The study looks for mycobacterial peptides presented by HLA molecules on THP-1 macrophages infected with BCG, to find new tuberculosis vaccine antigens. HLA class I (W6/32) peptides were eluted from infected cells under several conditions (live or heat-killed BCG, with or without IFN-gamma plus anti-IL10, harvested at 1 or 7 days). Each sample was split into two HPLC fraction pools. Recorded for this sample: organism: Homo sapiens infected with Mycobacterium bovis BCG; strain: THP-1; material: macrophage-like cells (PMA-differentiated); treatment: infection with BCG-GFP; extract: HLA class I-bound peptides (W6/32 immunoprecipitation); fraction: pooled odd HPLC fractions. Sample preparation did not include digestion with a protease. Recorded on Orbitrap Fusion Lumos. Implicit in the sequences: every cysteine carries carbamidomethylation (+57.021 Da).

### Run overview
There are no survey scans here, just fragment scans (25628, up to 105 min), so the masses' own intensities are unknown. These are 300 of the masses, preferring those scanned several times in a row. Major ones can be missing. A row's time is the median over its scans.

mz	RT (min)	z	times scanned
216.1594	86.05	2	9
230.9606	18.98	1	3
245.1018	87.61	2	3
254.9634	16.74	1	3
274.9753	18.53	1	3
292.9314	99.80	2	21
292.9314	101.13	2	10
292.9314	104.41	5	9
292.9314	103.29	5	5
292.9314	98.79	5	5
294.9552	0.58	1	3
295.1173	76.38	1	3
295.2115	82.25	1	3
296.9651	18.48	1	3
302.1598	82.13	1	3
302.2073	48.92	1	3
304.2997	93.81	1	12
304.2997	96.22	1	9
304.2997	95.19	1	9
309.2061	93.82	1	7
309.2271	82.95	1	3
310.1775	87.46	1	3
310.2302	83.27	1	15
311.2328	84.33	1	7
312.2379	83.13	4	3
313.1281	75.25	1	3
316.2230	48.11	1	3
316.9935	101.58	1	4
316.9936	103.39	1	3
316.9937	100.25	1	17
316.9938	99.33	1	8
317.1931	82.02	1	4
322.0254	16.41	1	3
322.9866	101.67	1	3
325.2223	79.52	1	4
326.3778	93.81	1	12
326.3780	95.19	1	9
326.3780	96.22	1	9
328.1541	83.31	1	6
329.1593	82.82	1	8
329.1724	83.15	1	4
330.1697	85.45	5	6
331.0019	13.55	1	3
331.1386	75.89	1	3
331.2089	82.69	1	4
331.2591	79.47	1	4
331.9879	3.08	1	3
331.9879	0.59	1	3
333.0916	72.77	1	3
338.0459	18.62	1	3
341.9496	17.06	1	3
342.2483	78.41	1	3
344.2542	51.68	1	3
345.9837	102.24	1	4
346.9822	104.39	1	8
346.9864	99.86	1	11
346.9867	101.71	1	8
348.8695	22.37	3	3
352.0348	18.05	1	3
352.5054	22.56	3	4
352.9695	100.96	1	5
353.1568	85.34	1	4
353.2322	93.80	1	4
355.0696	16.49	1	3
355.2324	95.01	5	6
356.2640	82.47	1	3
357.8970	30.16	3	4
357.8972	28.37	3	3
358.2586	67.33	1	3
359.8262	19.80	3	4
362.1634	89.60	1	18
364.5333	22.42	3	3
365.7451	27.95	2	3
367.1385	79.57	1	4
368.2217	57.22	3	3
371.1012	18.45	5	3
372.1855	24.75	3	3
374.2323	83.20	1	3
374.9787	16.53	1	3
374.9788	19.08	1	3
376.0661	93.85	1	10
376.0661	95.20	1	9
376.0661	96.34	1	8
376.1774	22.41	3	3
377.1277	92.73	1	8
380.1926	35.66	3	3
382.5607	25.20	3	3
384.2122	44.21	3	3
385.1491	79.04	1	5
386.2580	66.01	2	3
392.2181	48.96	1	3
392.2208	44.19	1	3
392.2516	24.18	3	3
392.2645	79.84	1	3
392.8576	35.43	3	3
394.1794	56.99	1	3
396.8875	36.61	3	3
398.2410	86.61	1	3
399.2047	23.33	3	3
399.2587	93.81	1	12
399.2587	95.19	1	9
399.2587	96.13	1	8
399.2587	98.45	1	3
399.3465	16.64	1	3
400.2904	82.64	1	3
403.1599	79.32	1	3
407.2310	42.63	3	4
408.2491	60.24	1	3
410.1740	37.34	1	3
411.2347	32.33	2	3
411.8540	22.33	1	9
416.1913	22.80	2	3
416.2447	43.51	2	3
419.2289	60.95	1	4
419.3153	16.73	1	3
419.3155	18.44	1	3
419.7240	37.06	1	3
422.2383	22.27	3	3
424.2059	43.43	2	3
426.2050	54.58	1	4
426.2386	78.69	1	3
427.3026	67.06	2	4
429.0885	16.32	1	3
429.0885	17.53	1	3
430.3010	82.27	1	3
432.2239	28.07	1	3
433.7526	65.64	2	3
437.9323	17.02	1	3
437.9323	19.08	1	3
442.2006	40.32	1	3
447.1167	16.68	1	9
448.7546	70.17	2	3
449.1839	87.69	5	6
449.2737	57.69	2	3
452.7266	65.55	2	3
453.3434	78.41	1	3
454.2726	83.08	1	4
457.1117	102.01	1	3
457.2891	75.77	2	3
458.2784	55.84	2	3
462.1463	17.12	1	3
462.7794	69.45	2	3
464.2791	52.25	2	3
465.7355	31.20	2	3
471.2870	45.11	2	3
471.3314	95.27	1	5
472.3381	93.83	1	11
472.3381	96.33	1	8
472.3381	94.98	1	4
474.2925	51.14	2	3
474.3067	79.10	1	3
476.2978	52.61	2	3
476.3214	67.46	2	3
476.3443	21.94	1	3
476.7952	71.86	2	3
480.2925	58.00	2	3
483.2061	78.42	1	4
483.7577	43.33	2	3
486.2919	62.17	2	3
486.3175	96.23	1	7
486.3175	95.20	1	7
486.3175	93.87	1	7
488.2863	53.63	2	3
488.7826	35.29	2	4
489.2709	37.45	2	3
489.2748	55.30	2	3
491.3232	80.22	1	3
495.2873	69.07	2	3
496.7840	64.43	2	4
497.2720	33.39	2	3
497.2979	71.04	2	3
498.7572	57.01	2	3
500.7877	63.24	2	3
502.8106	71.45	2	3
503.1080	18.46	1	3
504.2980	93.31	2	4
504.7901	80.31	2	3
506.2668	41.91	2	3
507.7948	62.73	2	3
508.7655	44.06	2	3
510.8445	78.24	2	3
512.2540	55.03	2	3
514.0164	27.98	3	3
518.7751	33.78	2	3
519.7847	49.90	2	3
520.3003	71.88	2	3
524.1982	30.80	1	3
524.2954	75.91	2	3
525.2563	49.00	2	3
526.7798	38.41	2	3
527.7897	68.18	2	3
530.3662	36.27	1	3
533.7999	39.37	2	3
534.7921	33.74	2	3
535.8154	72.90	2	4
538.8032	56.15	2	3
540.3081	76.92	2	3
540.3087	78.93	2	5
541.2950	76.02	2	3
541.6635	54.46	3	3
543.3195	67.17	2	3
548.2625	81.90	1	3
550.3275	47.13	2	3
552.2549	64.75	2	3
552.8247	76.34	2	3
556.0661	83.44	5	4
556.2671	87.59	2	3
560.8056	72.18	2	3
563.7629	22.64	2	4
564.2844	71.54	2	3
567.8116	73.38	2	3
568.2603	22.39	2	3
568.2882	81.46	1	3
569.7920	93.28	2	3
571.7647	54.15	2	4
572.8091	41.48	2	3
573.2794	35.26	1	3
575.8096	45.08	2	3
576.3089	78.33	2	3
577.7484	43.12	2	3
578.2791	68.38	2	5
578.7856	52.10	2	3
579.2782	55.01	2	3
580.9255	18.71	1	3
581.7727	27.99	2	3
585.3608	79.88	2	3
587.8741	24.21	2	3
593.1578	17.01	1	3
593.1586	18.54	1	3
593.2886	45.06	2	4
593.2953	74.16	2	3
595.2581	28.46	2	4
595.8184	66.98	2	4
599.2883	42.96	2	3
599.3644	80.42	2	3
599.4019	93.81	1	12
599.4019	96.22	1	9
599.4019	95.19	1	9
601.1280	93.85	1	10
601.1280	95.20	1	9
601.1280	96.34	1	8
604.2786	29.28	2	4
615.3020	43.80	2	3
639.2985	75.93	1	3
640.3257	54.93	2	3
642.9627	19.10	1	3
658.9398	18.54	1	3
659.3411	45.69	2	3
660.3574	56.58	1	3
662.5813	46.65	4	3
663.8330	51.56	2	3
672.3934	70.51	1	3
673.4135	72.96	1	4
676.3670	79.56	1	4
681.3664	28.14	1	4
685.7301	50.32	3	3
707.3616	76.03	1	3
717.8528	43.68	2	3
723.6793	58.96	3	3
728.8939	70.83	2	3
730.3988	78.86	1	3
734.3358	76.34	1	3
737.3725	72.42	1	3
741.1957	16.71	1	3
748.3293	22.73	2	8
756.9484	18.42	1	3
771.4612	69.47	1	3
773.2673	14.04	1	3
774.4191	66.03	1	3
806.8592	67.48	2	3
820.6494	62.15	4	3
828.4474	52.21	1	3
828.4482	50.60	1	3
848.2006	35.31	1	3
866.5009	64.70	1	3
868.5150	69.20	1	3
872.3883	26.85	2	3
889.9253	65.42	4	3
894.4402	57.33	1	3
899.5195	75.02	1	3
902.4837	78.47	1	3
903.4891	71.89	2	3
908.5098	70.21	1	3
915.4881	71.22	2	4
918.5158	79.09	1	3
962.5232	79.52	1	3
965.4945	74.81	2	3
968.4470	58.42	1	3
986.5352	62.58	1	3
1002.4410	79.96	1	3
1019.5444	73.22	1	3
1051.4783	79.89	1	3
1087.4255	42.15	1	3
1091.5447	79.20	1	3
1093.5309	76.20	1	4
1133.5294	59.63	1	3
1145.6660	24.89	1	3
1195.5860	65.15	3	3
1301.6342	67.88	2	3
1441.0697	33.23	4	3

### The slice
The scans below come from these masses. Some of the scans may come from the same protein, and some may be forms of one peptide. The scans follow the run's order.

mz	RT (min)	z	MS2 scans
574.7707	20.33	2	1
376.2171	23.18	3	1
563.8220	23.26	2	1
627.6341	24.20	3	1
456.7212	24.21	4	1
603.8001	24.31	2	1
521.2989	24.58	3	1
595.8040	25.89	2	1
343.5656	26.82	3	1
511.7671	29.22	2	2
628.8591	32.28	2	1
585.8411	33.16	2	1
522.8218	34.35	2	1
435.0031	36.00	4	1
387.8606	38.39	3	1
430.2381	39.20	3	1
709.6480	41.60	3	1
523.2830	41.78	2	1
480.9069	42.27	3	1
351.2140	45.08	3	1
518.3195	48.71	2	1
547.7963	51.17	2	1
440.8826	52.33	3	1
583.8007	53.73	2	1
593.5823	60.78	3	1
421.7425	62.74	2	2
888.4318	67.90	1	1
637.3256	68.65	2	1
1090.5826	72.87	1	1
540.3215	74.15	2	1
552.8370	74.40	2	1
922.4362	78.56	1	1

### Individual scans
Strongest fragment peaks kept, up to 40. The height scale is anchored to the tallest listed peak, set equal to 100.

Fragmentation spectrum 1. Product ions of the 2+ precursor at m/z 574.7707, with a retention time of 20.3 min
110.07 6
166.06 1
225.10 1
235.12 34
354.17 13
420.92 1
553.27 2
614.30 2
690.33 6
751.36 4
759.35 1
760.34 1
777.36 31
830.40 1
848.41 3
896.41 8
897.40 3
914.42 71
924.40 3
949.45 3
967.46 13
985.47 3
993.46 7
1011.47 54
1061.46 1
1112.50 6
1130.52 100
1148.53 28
Peptide: HPHSHSQRY
Confidence in the match: 99%
Explained peaks: 553.27 is y4+ | 690.33 is y5+ | 777.36 is y6+ | 914.42 is y7+ | 1011.47 is y8+ | 235.12 is b2+ | 967.46 is b8+ | 759.35 is y6-H2O+ | 760.34 is y6-NH3+ | 896.41 is y7-H2O+ | 897.40 is y7-NH3+ | 993.46 is y8-H2O+ | 354.17 is b3-H2O+ | 949.45 is b8-H2O+ | 1148.53 is precursor+ | 225.10 is int. HS | 110.07 is imm(H)

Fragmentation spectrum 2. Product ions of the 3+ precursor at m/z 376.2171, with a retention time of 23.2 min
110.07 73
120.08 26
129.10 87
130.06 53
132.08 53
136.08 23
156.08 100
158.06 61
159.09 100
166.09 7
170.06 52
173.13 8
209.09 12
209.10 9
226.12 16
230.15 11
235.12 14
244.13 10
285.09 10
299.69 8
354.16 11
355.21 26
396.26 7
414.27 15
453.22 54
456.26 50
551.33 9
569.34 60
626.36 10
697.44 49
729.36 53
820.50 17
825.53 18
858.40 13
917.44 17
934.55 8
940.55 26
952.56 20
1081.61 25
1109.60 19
Peptide: WDKKLTKAH
Confidence in the match: 99%
Explained peaks: 156.08 is y1+ | 355.21 is y3+ | 456.26 is y4+ | 569.34 is y5+ | 697.44 is y6+ | 825.53 is y7+ | 940.55 is y8+ | 209.10 is y2-H2O+ | 551.33 is y5-H2O+ | 230.15 is int. TK | 244.13 is int. DK | 414.27 is int. LTKA | 110.07 is imm(H) | 159.09 is imm(W)

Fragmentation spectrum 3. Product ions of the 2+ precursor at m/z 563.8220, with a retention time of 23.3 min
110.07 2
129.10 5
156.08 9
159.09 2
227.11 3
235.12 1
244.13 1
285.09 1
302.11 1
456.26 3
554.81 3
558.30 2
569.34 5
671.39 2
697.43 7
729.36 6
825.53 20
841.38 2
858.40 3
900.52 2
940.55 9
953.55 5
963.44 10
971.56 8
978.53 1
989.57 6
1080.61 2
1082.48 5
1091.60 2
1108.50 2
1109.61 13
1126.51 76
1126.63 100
Same neutral mass as scan 2, in a different charge state and at about the same time. Shared peaks include scan 2's y1+, y4+, y5+, y6+, y7+ and y8+.
Peptide: WDKKLTKAH
Confidence in the match: 99%
Explained peaks: 156.08 is y1+ | 227.11 is y2+ | 456.26 is y4+ | 569.34 is y5+ | 697.43 is y6+ | 825.53 is y7+ | 940.55 is y8+ | 302.11 is b2+ | 558.30 is b4+ | 671.39 is b5+ | 900.52 is b7+ | 971.56 is b8+ | 953.55 is b8-H2O+ | 554.81 is precursor-H2O++ | 1126.63 is precursor+ | 110.07 is imm(H) | 159.09 is imm(W)

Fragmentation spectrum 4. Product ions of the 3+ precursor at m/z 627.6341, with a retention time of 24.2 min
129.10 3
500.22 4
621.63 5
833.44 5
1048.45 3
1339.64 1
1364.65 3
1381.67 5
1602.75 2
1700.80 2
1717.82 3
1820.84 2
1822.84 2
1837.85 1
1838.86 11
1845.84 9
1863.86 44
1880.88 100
Peptide: GGRNDYRNDQRNRPY
Confidence in the match: 60%
Explained peaks: 833.44 is y6+ | 1381.67 is y10+ | 500.22 is b5+ | 1048.45 is b9+ | 1602.75 is b13+ | 1364.65 is y10-NH3+ | 621.63 is precursor-H2O+++ | 1880.88 is precursor+

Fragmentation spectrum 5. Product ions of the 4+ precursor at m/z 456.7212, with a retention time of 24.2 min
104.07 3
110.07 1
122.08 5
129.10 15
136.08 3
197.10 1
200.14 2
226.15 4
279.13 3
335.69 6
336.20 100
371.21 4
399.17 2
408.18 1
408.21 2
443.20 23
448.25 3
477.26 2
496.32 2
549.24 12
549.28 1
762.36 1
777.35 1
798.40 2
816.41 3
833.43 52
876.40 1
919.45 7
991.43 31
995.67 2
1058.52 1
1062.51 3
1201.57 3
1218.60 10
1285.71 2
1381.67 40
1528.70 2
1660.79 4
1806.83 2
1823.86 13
Peptide: GRNDYRNDQRNRPY
Confidence in the match: 98%
Explained peaks: 279.13 is y2+ | 549.28 is y4+ | 833.43 is y6+ | 1062.51 is y8+ | 1218.60 is y9+ | 1381.67 is y10+ | 443.20 is b4+ | 762.36 is b6+ | 876.40 is b7+ | 991.43 is b8+ | 816.41 is y6-NH3+ | 1201.57 is y9-NH3+ | 197.10 is b2-NH3+ | 1528.70 is b12-NH3+ | 1823.86 is precursor+ | 549.24 is int. RNDY | 136.08 is imm(Y)

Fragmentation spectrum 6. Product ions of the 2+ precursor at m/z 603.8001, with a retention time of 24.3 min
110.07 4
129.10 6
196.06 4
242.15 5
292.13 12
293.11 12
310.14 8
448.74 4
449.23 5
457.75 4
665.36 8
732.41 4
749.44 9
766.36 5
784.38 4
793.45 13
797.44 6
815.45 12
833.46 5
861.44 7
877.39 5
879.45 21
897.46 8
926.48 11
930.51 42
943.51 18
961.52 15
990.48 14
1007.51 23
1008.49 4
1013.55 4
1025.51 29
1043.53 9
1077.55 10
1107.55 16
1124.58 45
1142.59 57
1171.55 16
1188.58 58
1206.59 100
Peptide: EM(+15.99)HKNKLQY
Confidence in the match: 99%
Explained peaks: 310.14 is y2+ | 665.36 is y5+ | 793.45 is y6+ | 930.51 is y7+ | 1077.55 is y8+ | 784.38 is b6+ | 897.46 is b7+ | 449.23 is b7++ | 1025.51 is b8+ | 292.13 is y2-H2O+ | 293.11 is y2-NH3+ | 1013.55 is y8-CH4SO+ | 766.36 is b6-H2O+ | 833.46 is b7-CH4SO+ | 879.45 is b7-H2O+ | 961.52 is b8-CH4SO+ | 1007.51 is b8-H2O+ | 1008.49 is b8-NH3+ | 1206.59 is precursor+ | 110.07 is imm(H)

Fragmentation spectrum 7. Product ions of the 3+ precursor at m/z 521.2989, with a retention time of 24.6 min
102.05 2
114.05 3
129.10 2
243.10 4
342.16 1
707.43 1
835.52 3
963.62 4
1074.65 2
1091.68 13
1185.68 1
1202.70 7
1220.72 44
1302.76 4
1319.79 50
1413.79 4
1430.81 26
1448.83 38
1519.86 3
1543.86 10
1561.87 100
Peptide: (+42.01)-AEVEQKKKRTFR
Confidence in the match: 99%
Explained peaks: 707.43 is y5+ | 835.52 is y6+ | 963.62 is y7+ | 1091.68 is y8+ | 1220.72 is y9+ | 1319.79 is y10+ | 1448.83 is y11+ | 114.05 is b1+ | 243.10 is b2+ | 342.16 is b3+ | 1074.65 is y8-NH3+ | 1202.70 is y9-H2O+ | 1302.76 is y10-NH3+ | 1430.81 is y11-H2O+ | 1561.87 is precursor+ | 102.05 is imm(E)

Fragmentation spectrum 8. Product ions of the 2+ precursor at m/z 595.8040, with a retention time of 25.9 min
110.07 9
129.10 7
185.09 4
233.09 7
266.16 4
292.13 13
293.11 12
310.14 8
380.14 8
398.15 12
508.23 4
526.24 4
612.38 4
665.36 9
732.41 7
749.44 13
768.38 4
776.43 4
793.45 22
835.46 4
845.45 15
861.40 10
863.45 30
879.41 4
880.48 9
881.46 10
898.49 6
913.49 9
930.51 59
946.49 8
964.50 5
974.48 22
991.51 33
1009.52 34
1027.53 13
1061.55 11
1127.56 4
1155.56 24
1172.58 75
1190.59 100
Compared with scan 6, the neutral mass is about 15.99 Da lighter. Recurring here: that scan's y2+, y5+, y6+ and y7+. Moved by the same mass: scan 6's b6+ to 768.38, b7+ to 881.46, b8+ to 1009.52, y8+ to 1061.55.
Peptide: EMHKNKLQY
Confidence in the match: 99%
Explained peaks: 310.14 is y2+ | 665.36 is y5+ | 793.45 is y6+ | 930.51 is y7+ | 1061.55 is y8+ | 398.15 is b3+ | 526.24 is b4+ | 768.38 is b6+ | 881.46 is b7+ | 1009.52 is b8+ | 292.13 is y2-H2O+ | 293.11 is y2-NH3+ | 776.43 is y6-NH3+ | 913.49 is y7-NH3+ | 380.14 is b3-H2O+ | 508.23 is b4-H2O+ | 863.45 is b7-H2O+ | 991.51 is b8-H2O+ | 233.09 is a2+ | 1190.59 is precursor+ | 266.16 is int. HK | 110.07 is imm(H)

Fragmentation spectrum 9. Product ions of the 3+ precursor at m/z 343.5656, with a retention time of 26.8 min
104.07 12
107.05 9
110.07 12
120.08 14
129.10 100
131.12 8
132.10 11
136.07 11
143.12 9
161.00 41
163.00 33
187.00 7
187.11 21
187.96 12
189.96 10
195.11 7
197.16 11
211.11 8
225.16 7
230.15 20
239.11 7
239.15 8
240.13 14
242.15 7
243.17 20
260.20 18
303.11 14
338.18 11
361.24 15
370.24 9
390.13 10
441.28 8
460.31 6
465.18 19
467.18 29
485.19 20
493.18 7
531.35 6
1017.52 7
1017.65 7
Peptide: KLQKAVTKL
Confidence in the match: 99%
Explained peaks: 132.10 is y1+ | 260.20 is y2+ | 361.24 is y3+ | 460.31 is y4+ | 531.35 is y5+ | 370.24 is b3+ | 243.17 is y2-NH3+ | 225.16 is b2-NH3+

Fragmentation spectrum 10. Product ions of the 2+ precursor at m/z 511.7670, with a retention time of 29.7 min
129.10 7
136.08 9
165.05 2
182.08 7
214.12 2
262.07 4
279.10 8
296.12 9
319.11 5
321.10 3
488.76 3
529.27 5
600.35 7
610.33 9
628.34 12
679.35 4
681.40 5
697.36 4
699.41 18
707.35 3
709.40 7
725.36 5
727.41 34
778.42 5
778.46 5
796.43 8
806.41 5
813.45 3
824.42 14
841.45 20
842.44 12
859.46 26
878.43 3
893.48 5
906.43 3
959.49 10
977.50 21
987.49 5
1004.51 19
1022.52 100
Peptide: EDRKVVNY
Confidence in the match: 99%
Explained peaks: 182.08 is y1+ | 296.12 is y2+ | 778.46 is y6+ | 893.48 is y7+ | 529.27 is b4+ | 628.34 is b5+ | 727.41 is b6+ | 841.45 is b7+ | 279.10 is y2-NH3+ | 610.33 is b5-H2O+ | 709.40 is b6-H2O+ | 824.42 is b7-NH3+ | 600.35 is a5+ | 699.41 is a6+ | 813.45 is a7+ | 1022.52 is precursor+ | 136.08 is imm(Y)

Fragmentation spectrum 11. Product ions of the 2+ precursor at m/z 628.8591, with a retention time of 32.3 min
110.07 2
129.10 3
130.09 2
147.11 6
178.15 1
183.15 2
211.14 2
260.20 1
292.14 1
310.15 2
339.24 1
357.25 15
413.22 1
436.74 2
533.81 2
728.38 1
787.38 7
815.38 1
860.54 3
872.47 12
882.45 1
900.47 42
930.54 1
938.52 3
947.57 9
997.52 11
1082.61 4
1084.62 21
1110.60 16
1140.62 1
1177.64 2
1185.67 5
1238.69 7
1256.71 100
Peptide: ATHSSRFIPLK
Confidence in the match: 99%
Explained peaks: 147.11 is y1+ | 260.20 is y2+ | 357.25 is y3+ | 860.54 is y7+ | 947.57 is y8+ | 1084.62 is y9+ | 1185.67 is y10+ | 310.15 is b3+ | 787.38 is b7+ | 900.47 is b8+ | 997.52 is b9+ | 1110.60 is b10+ | 129.10 is y1-H2O+ | 130.09 is y1-NH3+ | 339.24 is y3-H2O+ | 930.54 is y8-NH3+ | 533.81 is y9-H2O++ | 292.14 is b3-H2O+ | 882.45 is b8-H2O+ | 872.47 is a8+ | 1082.61 is a10+ | 1256.71 is precursor+ | 183.15 is int. IP-CO | 211.14 is int. IP | 110.07 is imm(H)

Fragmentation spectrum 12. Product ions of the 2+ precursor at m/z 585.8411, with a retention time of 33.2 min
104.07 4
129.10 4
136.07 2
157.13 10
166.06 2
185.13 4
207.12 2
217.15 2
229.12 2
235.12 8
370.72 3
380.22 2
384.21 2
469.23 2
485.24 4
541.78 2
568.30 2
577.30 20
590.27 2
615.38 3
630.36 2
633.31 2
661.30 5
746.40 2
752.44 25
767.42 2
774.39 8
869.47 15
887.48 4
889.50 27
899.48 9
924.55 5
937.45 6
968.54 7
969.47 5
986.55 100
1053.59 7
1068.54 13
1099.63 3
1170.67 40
Peptide: ALPHHRVIEV
Confidence in the match: 99%
Explained peaks: 615.38 is y5+ | 752.44 is y6+ | 889.50 is y7+ | 986.55 is y8+ | 1099.63 is y9+ | 185.13 is b2+ | 924.55 is b8+ | 1053.59 is b9+ | 229.12 is y2-H2O+ | 968.54 is y8-H2O+ | 157.13 is a2+ | 1170.67 is precursor+ | 207.12 is int. PH-CO | 235.12 is int. PH

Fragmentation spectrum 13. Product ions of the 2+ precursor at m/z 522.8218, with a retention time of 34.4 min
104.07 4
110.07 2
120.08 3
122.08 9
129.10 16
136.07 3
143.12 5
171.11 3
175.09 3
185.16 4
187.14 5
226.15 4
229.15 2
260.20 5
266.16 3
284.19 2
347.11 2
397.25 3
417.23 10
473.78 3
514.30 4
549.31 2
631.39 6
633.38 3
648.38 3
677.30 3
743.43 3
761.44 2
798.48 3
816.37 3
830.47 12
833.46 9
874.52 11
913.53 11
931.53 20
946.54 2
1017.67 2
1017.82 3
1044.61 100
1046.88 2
Peptide: GLLQHVHKI
Confidence in the match: 99%
Explained peaks: 260.20 is y2+ | 397.25 is y3+ | 633.38 is y5+ | 761.44 is y6+ | 874.52 is y7+ | 171.11 is b2+ | 284.19 is b3+ | 549.31 is b5+ | 648.38 is b6+ | 913.53 is b8+ | 143.12 is a2+ | 514.30 is precursor-NH3++ | 110.07 is imm(H)

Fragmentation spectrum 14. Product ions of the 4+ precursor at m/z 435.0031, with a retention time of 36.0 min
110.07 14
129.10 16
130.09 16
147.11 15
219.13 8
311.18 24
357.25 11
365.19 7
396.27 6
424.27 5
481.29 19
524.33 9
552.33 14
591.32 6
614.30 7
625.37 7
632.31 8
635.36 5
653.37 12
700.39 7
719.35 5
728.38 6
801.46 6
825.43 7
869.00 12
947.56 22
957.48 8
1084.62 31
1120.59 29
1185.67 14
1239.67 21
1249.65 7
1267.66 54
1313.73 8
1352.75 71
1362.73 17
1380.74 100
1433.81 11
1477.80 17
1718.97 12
Compared with scan 11, this peptide measures about 480.28 Da heavier. Shared peaks include that scan's y1+, y3+, y8+, y9+ and y10+. Moved by the same mass: that scan's b7+ to 1267.66 (b12+ here), b8+ to 1380.74 (b13+ here), b9+ to 1477.80 (b14+ here).
Peptide: RPGIGATHSSRFIPLK
Confidence in the match: 99%
Explained peaks: 147.11 is y1+ | 357.25 is y3+ | 947.56 is y8+ | 1084.62 is y9+ | 1185.67 is y10+ | 1313.73 is y12+ | 311.18 is b3+ | 424.27 is b4+ | 481.29 is b5+ | 552.33 is b6+ | 653.37 is b7+ | 1120.59 is b11+ | 1267.66 is b12+ | 1380.74 is b13+ | 1477.80 is b14+ | 129.10 is y1-H2O+ | 130.09 is y1-NH3+ | 635.36 is b7-H2O+ | 1249.65 is b12-H2O+ | 1362.73 is b13-H2O+ | 396.27 is a4+ | 524.33 is a6+ | 625.37 is a7+ | 1239.67 is a12+ | 1352.75 is a13+ | 869.00 is precursor++ | 110.07 is imm(H)

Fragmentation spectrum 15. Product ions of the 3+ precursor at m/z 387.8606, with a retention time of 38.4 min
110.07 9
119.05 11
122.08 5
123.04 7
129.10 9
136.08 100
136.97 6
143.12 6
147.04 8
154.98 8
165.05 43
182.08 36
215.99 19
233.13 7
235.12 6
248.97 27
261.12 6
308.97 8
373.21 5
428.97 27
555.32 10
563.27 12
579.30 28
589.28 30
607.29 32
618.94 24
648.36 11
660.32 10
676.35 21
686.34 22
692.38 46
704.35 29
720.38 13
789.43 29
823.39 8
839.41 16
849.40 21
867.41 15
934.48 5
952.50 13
Peptide: YPHDRPTLY
Confidence in the match: 90%
Explained peaks: 182.08 is y1+ | 261.12 is b2+ | 867.41 is b7+ | 849.40 is b7-H2O+ | 233.13 is a2+ | 839.41 is a7+ | 704.35 is int. PHDRPT | 110.07 is imm(H) | 136.08 is imm(Y)

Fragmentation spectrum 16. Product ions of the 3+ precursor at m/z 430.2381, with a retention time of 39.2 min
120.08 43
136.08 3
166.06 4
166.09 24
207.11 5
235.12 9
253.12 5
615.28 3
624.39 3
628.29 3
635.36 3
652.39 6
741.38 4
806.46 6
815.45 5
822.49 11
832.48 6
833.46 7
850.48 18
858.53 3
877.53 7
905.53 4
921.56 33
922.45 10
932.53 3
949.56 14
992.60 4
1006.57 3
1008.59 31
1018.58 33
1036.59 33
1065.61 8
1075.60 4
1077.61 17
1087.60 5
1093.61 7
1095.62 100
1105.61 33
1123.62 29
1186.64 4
Peptide: LPRREPTVSSF
Confidence in the match: 99%
Explained peaks: 166.09 is y1+ | 253.12 is y2+ | 652.39 is b5+ | 850.48 is b7+ | 949.56 is b8+ | 1036.59 is b9+ | 1123.62 is b10+ | 635.36 is b5-NH3+ | 832.48 is b7-H2O+ | 833.46 is b7-NH3+ | 932.53 is b8-NH3+ | 1018.58 is b9-H2O+ | 1105.61 is b10-H2O+ | 624.39 is a5+ | 822.49 is a7+ | 921.56 is a8+ | 1008.59 is a9+ | 1095.62 is a10+ | 120.08 is imm(F)

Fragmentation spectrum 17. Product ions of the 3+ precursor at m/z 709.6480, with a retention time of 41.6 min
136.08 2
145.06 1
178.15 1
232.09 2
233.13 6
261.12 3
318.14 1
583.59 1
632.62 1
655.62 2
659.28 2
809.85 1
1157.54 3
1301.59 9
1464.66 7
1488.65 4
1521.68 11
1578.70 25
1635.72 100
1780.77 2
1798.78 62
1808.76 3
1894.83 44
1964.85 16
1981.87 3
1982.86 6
Peptide: not identified

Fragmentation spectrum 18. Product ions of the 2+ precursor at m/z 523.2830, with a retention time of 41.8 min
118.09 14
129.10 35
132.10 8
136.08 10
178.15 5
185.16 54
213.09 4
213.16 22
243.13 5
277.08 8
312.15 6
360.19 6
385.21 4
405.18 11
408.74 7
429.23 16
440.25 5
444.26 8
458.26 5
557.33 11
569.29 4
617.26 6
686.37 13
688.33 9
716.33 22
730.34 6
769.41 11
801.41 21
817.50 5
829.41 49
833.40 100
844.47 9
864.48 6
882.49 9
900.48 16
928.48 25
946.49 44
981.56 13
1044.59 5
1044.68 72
Peptide: VLM(+15.99)EKPDVV
Confidence in the match: 99%
Explained peaks: 118.09 is y1+ | 429.23 is y4+ | 557.33 is y5+ | 686.37 is y6+ | 833.40 is y7+ | 946.49 is y8+ | 213.16 is b2+ | 360.19 is b3+ | 829.41 is b7+ | 928.48 is b8+ | 769.41 is y7-CH4SO+ | 882.49 is y8-CH4SO+ | 864.48 is b8-CH4SO+ | 185.16 is a2+ | 801.41 is a7+ | 900.48 is a8+ | 213.09 is int. PD | 277.08 is int. M(+15.99)E | 312.15 is int. PDV | 405.18 is int. M(+15.99)EK | 440.25 is int. KPDV

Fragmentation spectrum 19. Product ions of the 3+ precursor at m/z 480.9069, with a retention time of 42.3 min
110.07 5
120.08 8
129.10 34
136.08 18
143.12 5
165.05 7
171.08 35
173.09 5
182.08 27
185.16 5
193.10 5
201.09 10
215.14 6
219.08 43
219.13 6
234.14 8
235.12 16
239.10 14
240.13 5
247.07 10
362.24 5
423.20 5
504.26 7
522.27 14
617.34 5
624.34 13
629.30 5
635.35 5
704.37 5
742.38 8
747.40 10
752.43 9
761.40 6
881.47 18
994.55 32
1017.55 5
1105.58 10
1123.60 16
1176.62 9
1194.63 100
Peptide: DMAEIEKFDKSK
Confidence in the match: 99%
Explained peaks: 234.14 is y2+ | 362.24 is y3+ | 624.34 is y5+ | 752.43 is y6+ | 881.47 is y7+ | 994.55 is y8+ | 1123.60 is y9+ | 1194.63 is y10+ | 247.07 is b2+ | 129.10 is y1-H2O+ | 1105.58 is y9-H2O+ | 1176.62 is y10-H2O+ | 219.08 is a2+ | 173.09 is int. AE-CO | 201.09 is int. AE | 120.08 is imm(F)

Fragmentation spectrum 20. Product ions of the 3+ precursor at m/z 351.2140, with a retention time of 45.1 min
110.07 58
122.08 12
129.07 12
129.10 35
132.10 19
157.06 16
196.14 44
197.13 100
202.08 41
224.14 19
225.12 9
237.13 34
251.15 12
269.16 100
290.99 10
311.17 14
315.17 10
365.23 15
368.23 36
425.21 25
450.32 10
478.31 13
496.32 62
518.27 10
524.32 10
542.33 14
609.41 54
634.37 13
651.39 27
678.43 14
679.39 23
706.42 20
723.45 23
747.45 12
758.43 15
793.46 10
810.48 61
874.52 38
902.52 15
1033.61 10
Peptide: QLSNLKVHL
Confidence in the match: 99%
Explained peaks: 132.10 is y1+ | 269.16 is y2+ | 368.23 is y3+ | 496.32 is y4+ | 609.41 is y5+ | 723.45 is y6+ | 810.48 is y7+ | 251.15 is y2-H2O+ | 478.31 is y4-H2O+ | 706.42 is y6-NH3+ | 793.46 is y7-NH3+ | 224.14 is b2-H2O+ | 225.12 is b2-NH3+ | 311.17 is b3-H2O+ | 425.21 is b4-H2O+ | 902.52 is b8-H2O+ | 202.08 is int. SN | 237.13 is int. VH | 315.17 is int. LSN | 365.23 is int. KVH | 110.07 is imm(H)

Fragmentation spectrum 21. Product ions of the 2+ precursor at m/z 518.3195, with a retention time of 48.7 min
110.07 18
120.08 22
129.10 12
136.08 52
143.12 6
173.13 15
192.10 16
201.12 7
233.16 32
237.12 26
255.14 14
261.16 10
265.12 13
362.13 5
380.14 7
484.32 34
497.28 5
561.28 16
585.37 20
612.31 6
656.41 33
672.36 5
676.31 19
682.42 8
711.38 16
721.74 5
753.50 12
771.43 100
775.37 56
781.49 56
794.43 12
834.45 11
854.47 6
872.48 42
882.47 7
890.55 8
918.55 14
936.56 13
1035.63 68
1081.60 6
Peptide: LDRALLVHV
Confidence in the match: 35%
Other candidates: AVIRELVHV [25%]
Explained peaks for the leading candidate: 255.14 is y2+ | 682.42 is b6+ | 781.49 is b7+ | 918.55 is b8+ | 201.12 is a2+ | 753.50 is a7+ | 890.55 is a8+ | 1035.63 is precursor+ | 110.07 is imm(H)

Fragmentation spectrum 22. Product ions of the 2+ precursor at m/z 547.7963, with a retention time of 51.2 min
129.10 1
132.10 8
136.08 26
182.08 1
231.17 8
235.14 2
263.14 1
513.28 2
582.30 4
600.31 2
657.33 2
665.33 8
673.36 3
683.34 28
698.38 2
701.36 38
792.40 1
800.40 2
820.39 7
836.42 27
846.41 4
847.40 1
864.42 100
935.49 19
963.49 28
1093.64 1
Peptide: RLNESTYVL
Confidence in the match: 99%
Explained peaks: 132.10 is y1+ | 231.17 is y2+ | 513.28 is b4+ | 600.31 is b5+ | 701.36 is b6+ | 864.42 is b7+ | 963.49 is b8+ | 582.30 is b5-H2O+ | 683.34 is b6-H2O+ | 846.41 is b7-H2O+ | 673.36 is a6+ | 836.42 is a7+ | 935.49 is a8+ | 235.14 is int. YV-CO | 263.14 is int. YV | 136.08 is imm(Y)

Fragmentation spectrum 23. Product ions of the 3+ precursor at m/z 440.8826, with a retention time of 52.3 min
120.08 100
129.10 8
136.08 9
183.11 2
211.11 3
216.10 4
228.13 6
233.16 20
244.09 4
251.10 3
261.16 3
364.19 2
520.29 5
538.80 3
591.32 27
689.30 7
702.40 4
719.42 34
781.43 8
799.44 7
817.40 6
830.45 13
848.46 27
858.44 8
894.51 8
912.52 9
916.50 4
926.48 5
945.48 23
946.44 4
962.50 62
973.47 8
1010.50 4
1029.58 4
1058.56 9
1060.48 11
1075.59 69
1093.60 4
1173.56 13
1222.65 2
Peptide: no reliable match

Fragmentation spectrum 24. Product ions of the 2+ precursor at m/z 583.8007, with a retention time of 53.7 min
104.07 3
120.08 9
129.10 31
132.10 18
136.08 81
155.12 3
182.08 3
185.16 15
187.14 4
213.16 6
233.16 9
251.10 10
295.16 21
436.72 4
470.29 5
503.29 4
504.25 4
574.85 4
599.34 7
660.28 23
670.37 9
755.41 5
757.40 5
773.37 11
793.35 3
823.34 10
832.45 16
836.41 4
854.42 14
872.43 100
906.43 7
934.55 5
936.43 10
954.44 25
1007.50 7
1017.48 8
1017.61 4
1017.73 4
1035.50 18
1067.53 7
Peptide: VLKEEASDYL
Confidence in the match: 99%
Explained peaks: 132.10 is y1+ | 295.16 is y2+ | 954.44 is y8+ | 1067.53 is y9+ | 213.16 is b2+ | 470.29 is b4+ | 599.34 is b5+ | 670.37 is b6+ | 757.40 is b7+ | 872.43 is b8+ | 436.72 is b8++ | 1035.50 is b9+ | 936.43 is y8-H2O+ | 854.42 is b8-H2O+ | 1017.48 is b9-H2O+ | 185.16 is a2+ | 1007.50 is a9+ | 136.08 is imm(Y)

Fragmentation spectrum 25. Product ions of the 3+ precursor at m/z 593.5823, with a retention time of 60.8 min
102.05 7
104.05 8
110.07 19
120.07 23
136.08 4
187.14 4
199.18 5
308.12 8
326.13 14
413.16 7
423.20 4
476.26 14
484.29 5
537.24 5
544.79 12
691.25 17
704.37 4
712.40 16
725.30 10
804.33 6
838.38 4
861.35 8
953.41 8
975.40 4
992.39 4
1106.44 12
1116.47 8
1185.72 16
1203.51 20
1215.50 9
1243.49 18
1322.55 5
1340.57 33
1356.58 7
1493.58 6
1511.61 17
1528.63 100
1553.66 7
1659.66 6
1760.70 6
Peptide: GMHSYDLGMNHLGDMT
Confidence in the match: 99%
Explained peaks: 120.07 is y1+ | 975.40 is y9+ | 1203.51 is y11+ | 326.13 is b3+ | 413.16 is b4+ | 691.25 is b6+ | 804.33 is b7+ | 861.35 is b8+ | 992.39 is b9+ | 1106.44 is b10+ | 1243.49 is b11+ | 1356.58 is b12+ | 1528.63 is b14+ | 1659.66 is b15+ | 102.05 is y1-H2O+ | 308.12 is b3-H2O+ | 1511.61 is b14-NH3+ | 1215.50 is a11+ | 423.20 is int. HLGD | 104.05 is imm(M) | 110.07 is imm(H) | 136.08 is imm(Y)

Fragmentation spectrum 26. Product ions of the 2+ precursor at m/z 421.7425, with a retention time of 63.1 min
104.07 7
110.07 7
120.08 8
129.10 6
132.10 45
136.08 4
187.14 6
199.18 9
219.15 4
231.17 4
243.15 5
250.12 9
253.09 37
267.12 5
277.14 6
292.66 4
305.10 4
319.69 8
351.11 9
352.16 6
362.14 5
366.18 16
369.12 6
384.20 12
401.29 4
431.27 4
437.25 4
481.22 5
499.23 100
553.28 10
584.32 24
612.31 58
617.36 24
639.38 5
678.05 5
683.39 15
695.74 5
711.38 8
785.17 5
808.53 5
Peptide: unidentified

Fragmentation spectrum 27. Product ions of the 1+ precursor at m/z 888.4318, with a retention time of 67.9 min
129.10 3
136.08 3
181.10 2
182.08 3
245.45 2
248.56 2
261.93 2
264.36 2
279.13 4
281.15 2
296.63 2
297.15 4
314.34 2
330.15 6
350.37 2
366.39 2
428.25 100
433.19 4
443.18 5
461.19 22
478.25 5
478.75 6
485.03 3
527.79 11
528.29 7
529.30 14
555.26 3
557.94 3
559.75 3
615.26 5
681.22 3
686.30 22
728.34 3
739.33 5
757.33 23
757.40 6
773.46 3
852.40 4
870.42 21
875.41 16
Peptide: MPMTPGAAL
Confidence in the match: 99%
Explained peaks: 428.25 is y5+ | 529.30 is y6+ | 461.19 is b4+ | 615.26 is b6+ | 686.30 is b7+ | 757.33 is b8+ | 443.18 is b4-H2O+ | 739.33 is b8-H2O+ | 433.19 is a4+ | 870.42 is precursor-H2O+ | 297.15 is int. PGAA | 330.15 is int. PMT | 555.26 is int. PMTPGA

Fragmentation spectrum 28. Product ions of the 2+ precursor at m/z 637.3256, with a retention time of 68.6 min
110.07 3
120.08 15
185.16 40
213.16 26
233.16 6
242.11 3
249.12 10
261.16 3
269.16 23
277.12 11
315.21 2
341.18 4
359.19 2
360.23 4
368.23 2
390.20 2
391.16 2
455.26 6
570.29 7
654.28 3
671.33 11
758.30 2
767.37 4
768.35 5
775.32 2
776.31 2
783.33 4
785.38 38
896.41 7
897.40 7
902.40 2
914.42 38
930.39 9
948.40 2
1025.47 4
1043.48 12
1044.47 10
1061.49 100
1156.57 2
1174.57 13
Peptide: VLFENTDSVHL
Confidence in the match: 99%
Explained peaks: 269.16 is y2+ | 368.23 is y3+ | 455.26 is y4+ | 570.29 is y5+ | 671.33 is y6+ | 785.38 is y7+ | 914.42 is y8+ | 1061.49 is y9+ | 1174.57 is y10+ | 213.16 is b2+ | 360.23 is b3+ | 767.37 is y7-H2O+ | 768.35 is y7-NH3+ | 896.41 is y8-H2O+ | 897.40 is y8-NH3+ | 1043.48 is y9-H2O+ | 1044.47 is y9-NH3+ | 185.16 is a2+ | 233.16 is int. LF-CO | 249.12 is int. FE-CO | 261.16 is int. LF | 277.12 is int. FE | 390.20 is int. LFE | 391.16 is int. FEN | 110.07 is imm(H) | 120.08 is imm(F)

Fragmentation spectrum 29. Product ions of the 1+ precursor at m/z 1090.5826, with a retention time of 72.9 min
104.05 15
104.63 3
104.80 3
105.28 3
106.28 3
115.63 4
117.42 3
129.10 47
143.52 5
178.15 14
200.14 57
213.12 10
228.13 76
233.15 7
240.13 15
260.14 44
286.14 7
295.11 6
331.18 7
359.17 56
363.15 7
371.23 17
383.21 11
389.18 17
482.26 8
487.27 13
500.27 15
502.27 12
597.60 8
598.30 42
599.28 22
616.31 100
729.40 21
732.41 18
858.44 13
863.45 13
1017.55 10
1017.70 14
Peptide: NLMKEIETL
Confidence in the match: 99%
Explained peaks: 233.15 is y2+ | 732.41 is y6+ | 863.45 is y7+ | 228.13 is b2+ | 359.17 is b3+ | 487.27 is b4+ | 616.31 is b5+ | 729.40 is b6+ | 858.44 is b7+ | 598.30 is b5-H2O+ | 599.28 is b5-NH3+ | 200.14 is a2+ | 331.18 is a3+ | 260.14 is int. MK | 371.23 is int. KEI | 389.18 is int. MKE | 500.27 is int. KEIE | 502.27 is int. LMKE | 104.05 is imm(M)

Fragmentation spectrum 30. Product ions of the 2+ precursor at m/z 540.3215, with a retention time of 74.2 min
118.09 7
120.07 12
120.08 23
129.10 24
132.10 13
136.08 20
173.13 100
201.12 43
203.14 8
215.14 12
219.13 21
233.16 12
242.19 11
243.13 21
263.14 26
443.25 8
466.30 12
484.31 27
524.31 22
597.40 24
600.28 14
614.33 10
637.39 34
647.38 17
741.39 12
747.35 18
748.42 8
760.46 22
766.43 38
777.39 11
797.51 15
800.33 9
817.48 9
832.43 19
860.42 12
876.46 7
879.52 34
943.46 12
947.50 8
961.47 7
Peptide: SLIEIKLYT
Confidence in the match: 99%
Explained peaks: 120.07 is y1+ | 524.31 is y4+ | 637.39 is y5+ | 766.43 is y6+ | 879.52 is y7+ | 201.12 is b2+ | 443.25 is b4+ | 797.51 is b7+ | 748.42 is y6-H2O+ | 173.13 is a2+ | 215.14 is int. IE-CO | 242.19 is int. IK | 243.13 is int. IE | 484.31 is int. IEIK | 136.08 is imm(Y)

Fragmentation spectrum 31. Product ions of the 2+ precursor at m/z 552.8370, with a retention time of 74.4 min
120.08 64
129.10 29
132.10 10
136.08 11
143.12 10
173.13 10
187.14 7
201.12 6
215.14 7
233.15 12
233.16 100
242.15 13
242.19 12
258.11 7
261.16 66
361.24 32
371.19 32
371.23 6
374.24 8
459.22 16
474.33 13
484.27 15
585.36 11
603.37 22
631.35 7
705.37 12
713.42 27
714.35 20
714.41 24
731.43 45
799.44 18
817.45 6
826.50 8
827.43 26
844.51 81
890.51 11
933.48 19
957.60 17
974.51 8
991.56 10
Peptide: FLIQEIKTL
Confidence in the match: 99%
Explained peaks: 132.10 is y1+ | 233.15 is y2+ | 361.24 is y3+ | 474.33 is y4+ | 603.37 is y5+ | 731.43 is y6+ | 844.51 is y7+ | 957.60 is y8+ | 261.16 is b2+ | 374.24 is b3+ | 631.35 is b5+ | 215.14 is y2-H2O+ | 585.36 is y5-H2O+ | 713.42 is y6-H2O+ | 826.50 is y7-H2O+ | 233.16 is a2+ | 242.15 is int. IQ | 242.19 is int. IK | 258.11 is int. QE | 371.19 is int. IQE | 371.23 is int. EIK | 484.27 is int. LIQE | 120.08 is imm(F)

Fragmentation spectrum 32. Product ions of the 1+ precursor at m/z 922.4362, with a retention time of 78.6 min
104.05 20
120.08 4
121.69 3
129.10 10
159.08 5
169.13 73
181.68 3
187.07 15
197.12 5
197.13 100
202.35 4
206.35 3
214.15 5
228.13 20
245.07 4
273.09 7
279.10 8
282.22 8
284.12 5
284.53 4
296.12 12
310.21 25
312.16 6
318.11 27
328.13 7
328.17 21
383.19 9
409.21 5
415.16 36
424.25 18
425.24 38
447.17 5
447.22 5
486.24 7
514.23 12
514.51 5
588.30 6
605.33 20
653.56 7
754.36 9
Peptide: DAMPVINY
Confidence in the match: 95%
Explained peaks: 296.12 is y2+ | 409.21 is y3+ | 605.33 is y5+ | 187.07 is b2+ | 318.11 is b3+ | 415.16 is b4+ | 514.23 is b5+ | 588.30 is y5-NH3+ | 159.08 is a2+ | 486.24 is a5+ | 310.21 is int. PVI | 328.17 is int. MPV | 424.25 is int. PVIN | 104.05 is imm(M)

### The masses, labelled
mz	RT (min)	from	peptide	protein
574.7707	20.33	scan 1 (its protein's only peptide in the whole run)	HPHSHSQRY	SLC39A6 (rests on one peptide)
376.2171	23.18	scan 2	WDKKLTKAH	RAD21
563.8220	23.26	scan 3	WDKKLTKAH	RAD21
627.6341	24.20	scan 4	GGRNDYRNDQRNRPY (uncertain)	TAF15, if the peptide is right
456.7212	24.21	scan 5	GRNDYRNDQRNRPY	TAF15
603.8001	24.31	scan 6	EM(+15.99)HKNKLQY	PRKDC
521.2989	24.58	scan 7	(+42.01)-AEVEQKKKRTFR	RPS15
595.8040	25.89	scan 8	EMHKNKLQY	PRKDC
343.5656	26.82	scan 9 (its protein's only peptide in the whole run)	KLQKAVTKL	TRIM38 (rests on one peptide)
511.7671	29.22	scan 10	EDRKVVNY	TTI2
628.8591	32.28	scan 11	ATHSSRFIPLK	RPS15
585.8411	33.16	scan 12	ALPHHRVIEV	NOMO1 (or a close relative)
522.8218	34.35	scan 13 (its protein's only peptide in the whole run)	GLLQHVHKI	PARD6B (rests on one peptide)
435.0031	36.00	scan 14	RPGIGATHSSRFIPLK	RPS15
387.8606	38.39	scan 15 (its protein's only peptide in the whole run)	YPHDRPTLY	PIP5K1B (rests on one peptide)
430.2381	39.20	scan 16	LPRREPTVSSF	NOC4L
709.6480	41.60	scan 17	unknown	-
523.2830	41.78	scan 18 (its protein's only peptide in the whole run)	VLM(+15.99)EKPDVV	DDX56 (rests on one peptide)
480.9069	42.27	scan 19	DMAEIEKFDKSK	TMSB4X
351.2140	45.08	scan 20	QLSNLKVHL	PRDM1 (or a close relative)
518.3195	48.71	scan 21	LDRALLVHV (only a guess)	-
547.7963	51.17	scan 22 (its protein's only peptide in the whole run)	RLNESTYVL	HELZ2 (rests on one peptide)
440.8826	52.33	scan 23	unknown	-
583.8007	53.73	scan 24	VLKEEASDYL	HSP90B1
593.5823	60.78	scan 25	GMHSYDLGMNHLGDMT	CTSS
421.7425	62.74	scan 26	unknown	-
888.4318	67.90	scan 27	MPMTPGAAL	IRS2
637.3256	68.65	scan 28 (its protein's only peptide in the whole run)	VLFENTDSVHL	RBM34 (rests on one peptide)
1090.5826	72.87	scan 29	NLMKEIETL	P3H1
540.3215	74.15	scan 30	SLIEIKLYT	NOMO1 (or a close relative)
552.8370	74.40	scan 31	FLIQEIKTL	UBR4
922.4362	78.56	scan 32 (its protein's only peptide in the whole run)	DAMPVINY	RCAN3 (rests on one peptide)

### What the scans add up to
- Scans 7, 11 and 14: 3 peptides of Small ribosomal subunit protein uS19 (RPS15, P62841, Homo sapiens). These scans cover residues 2-13 and 130-145 of its 145 residues.
- Scans 12 and 30: 2 peptides of BOS complex subunit NOMO1 (NOMO1, Q15155, Homo sapiens). These scans cover residues 52-60 and 1029-1038 of its 1222 residues. Each could also come from a close relative.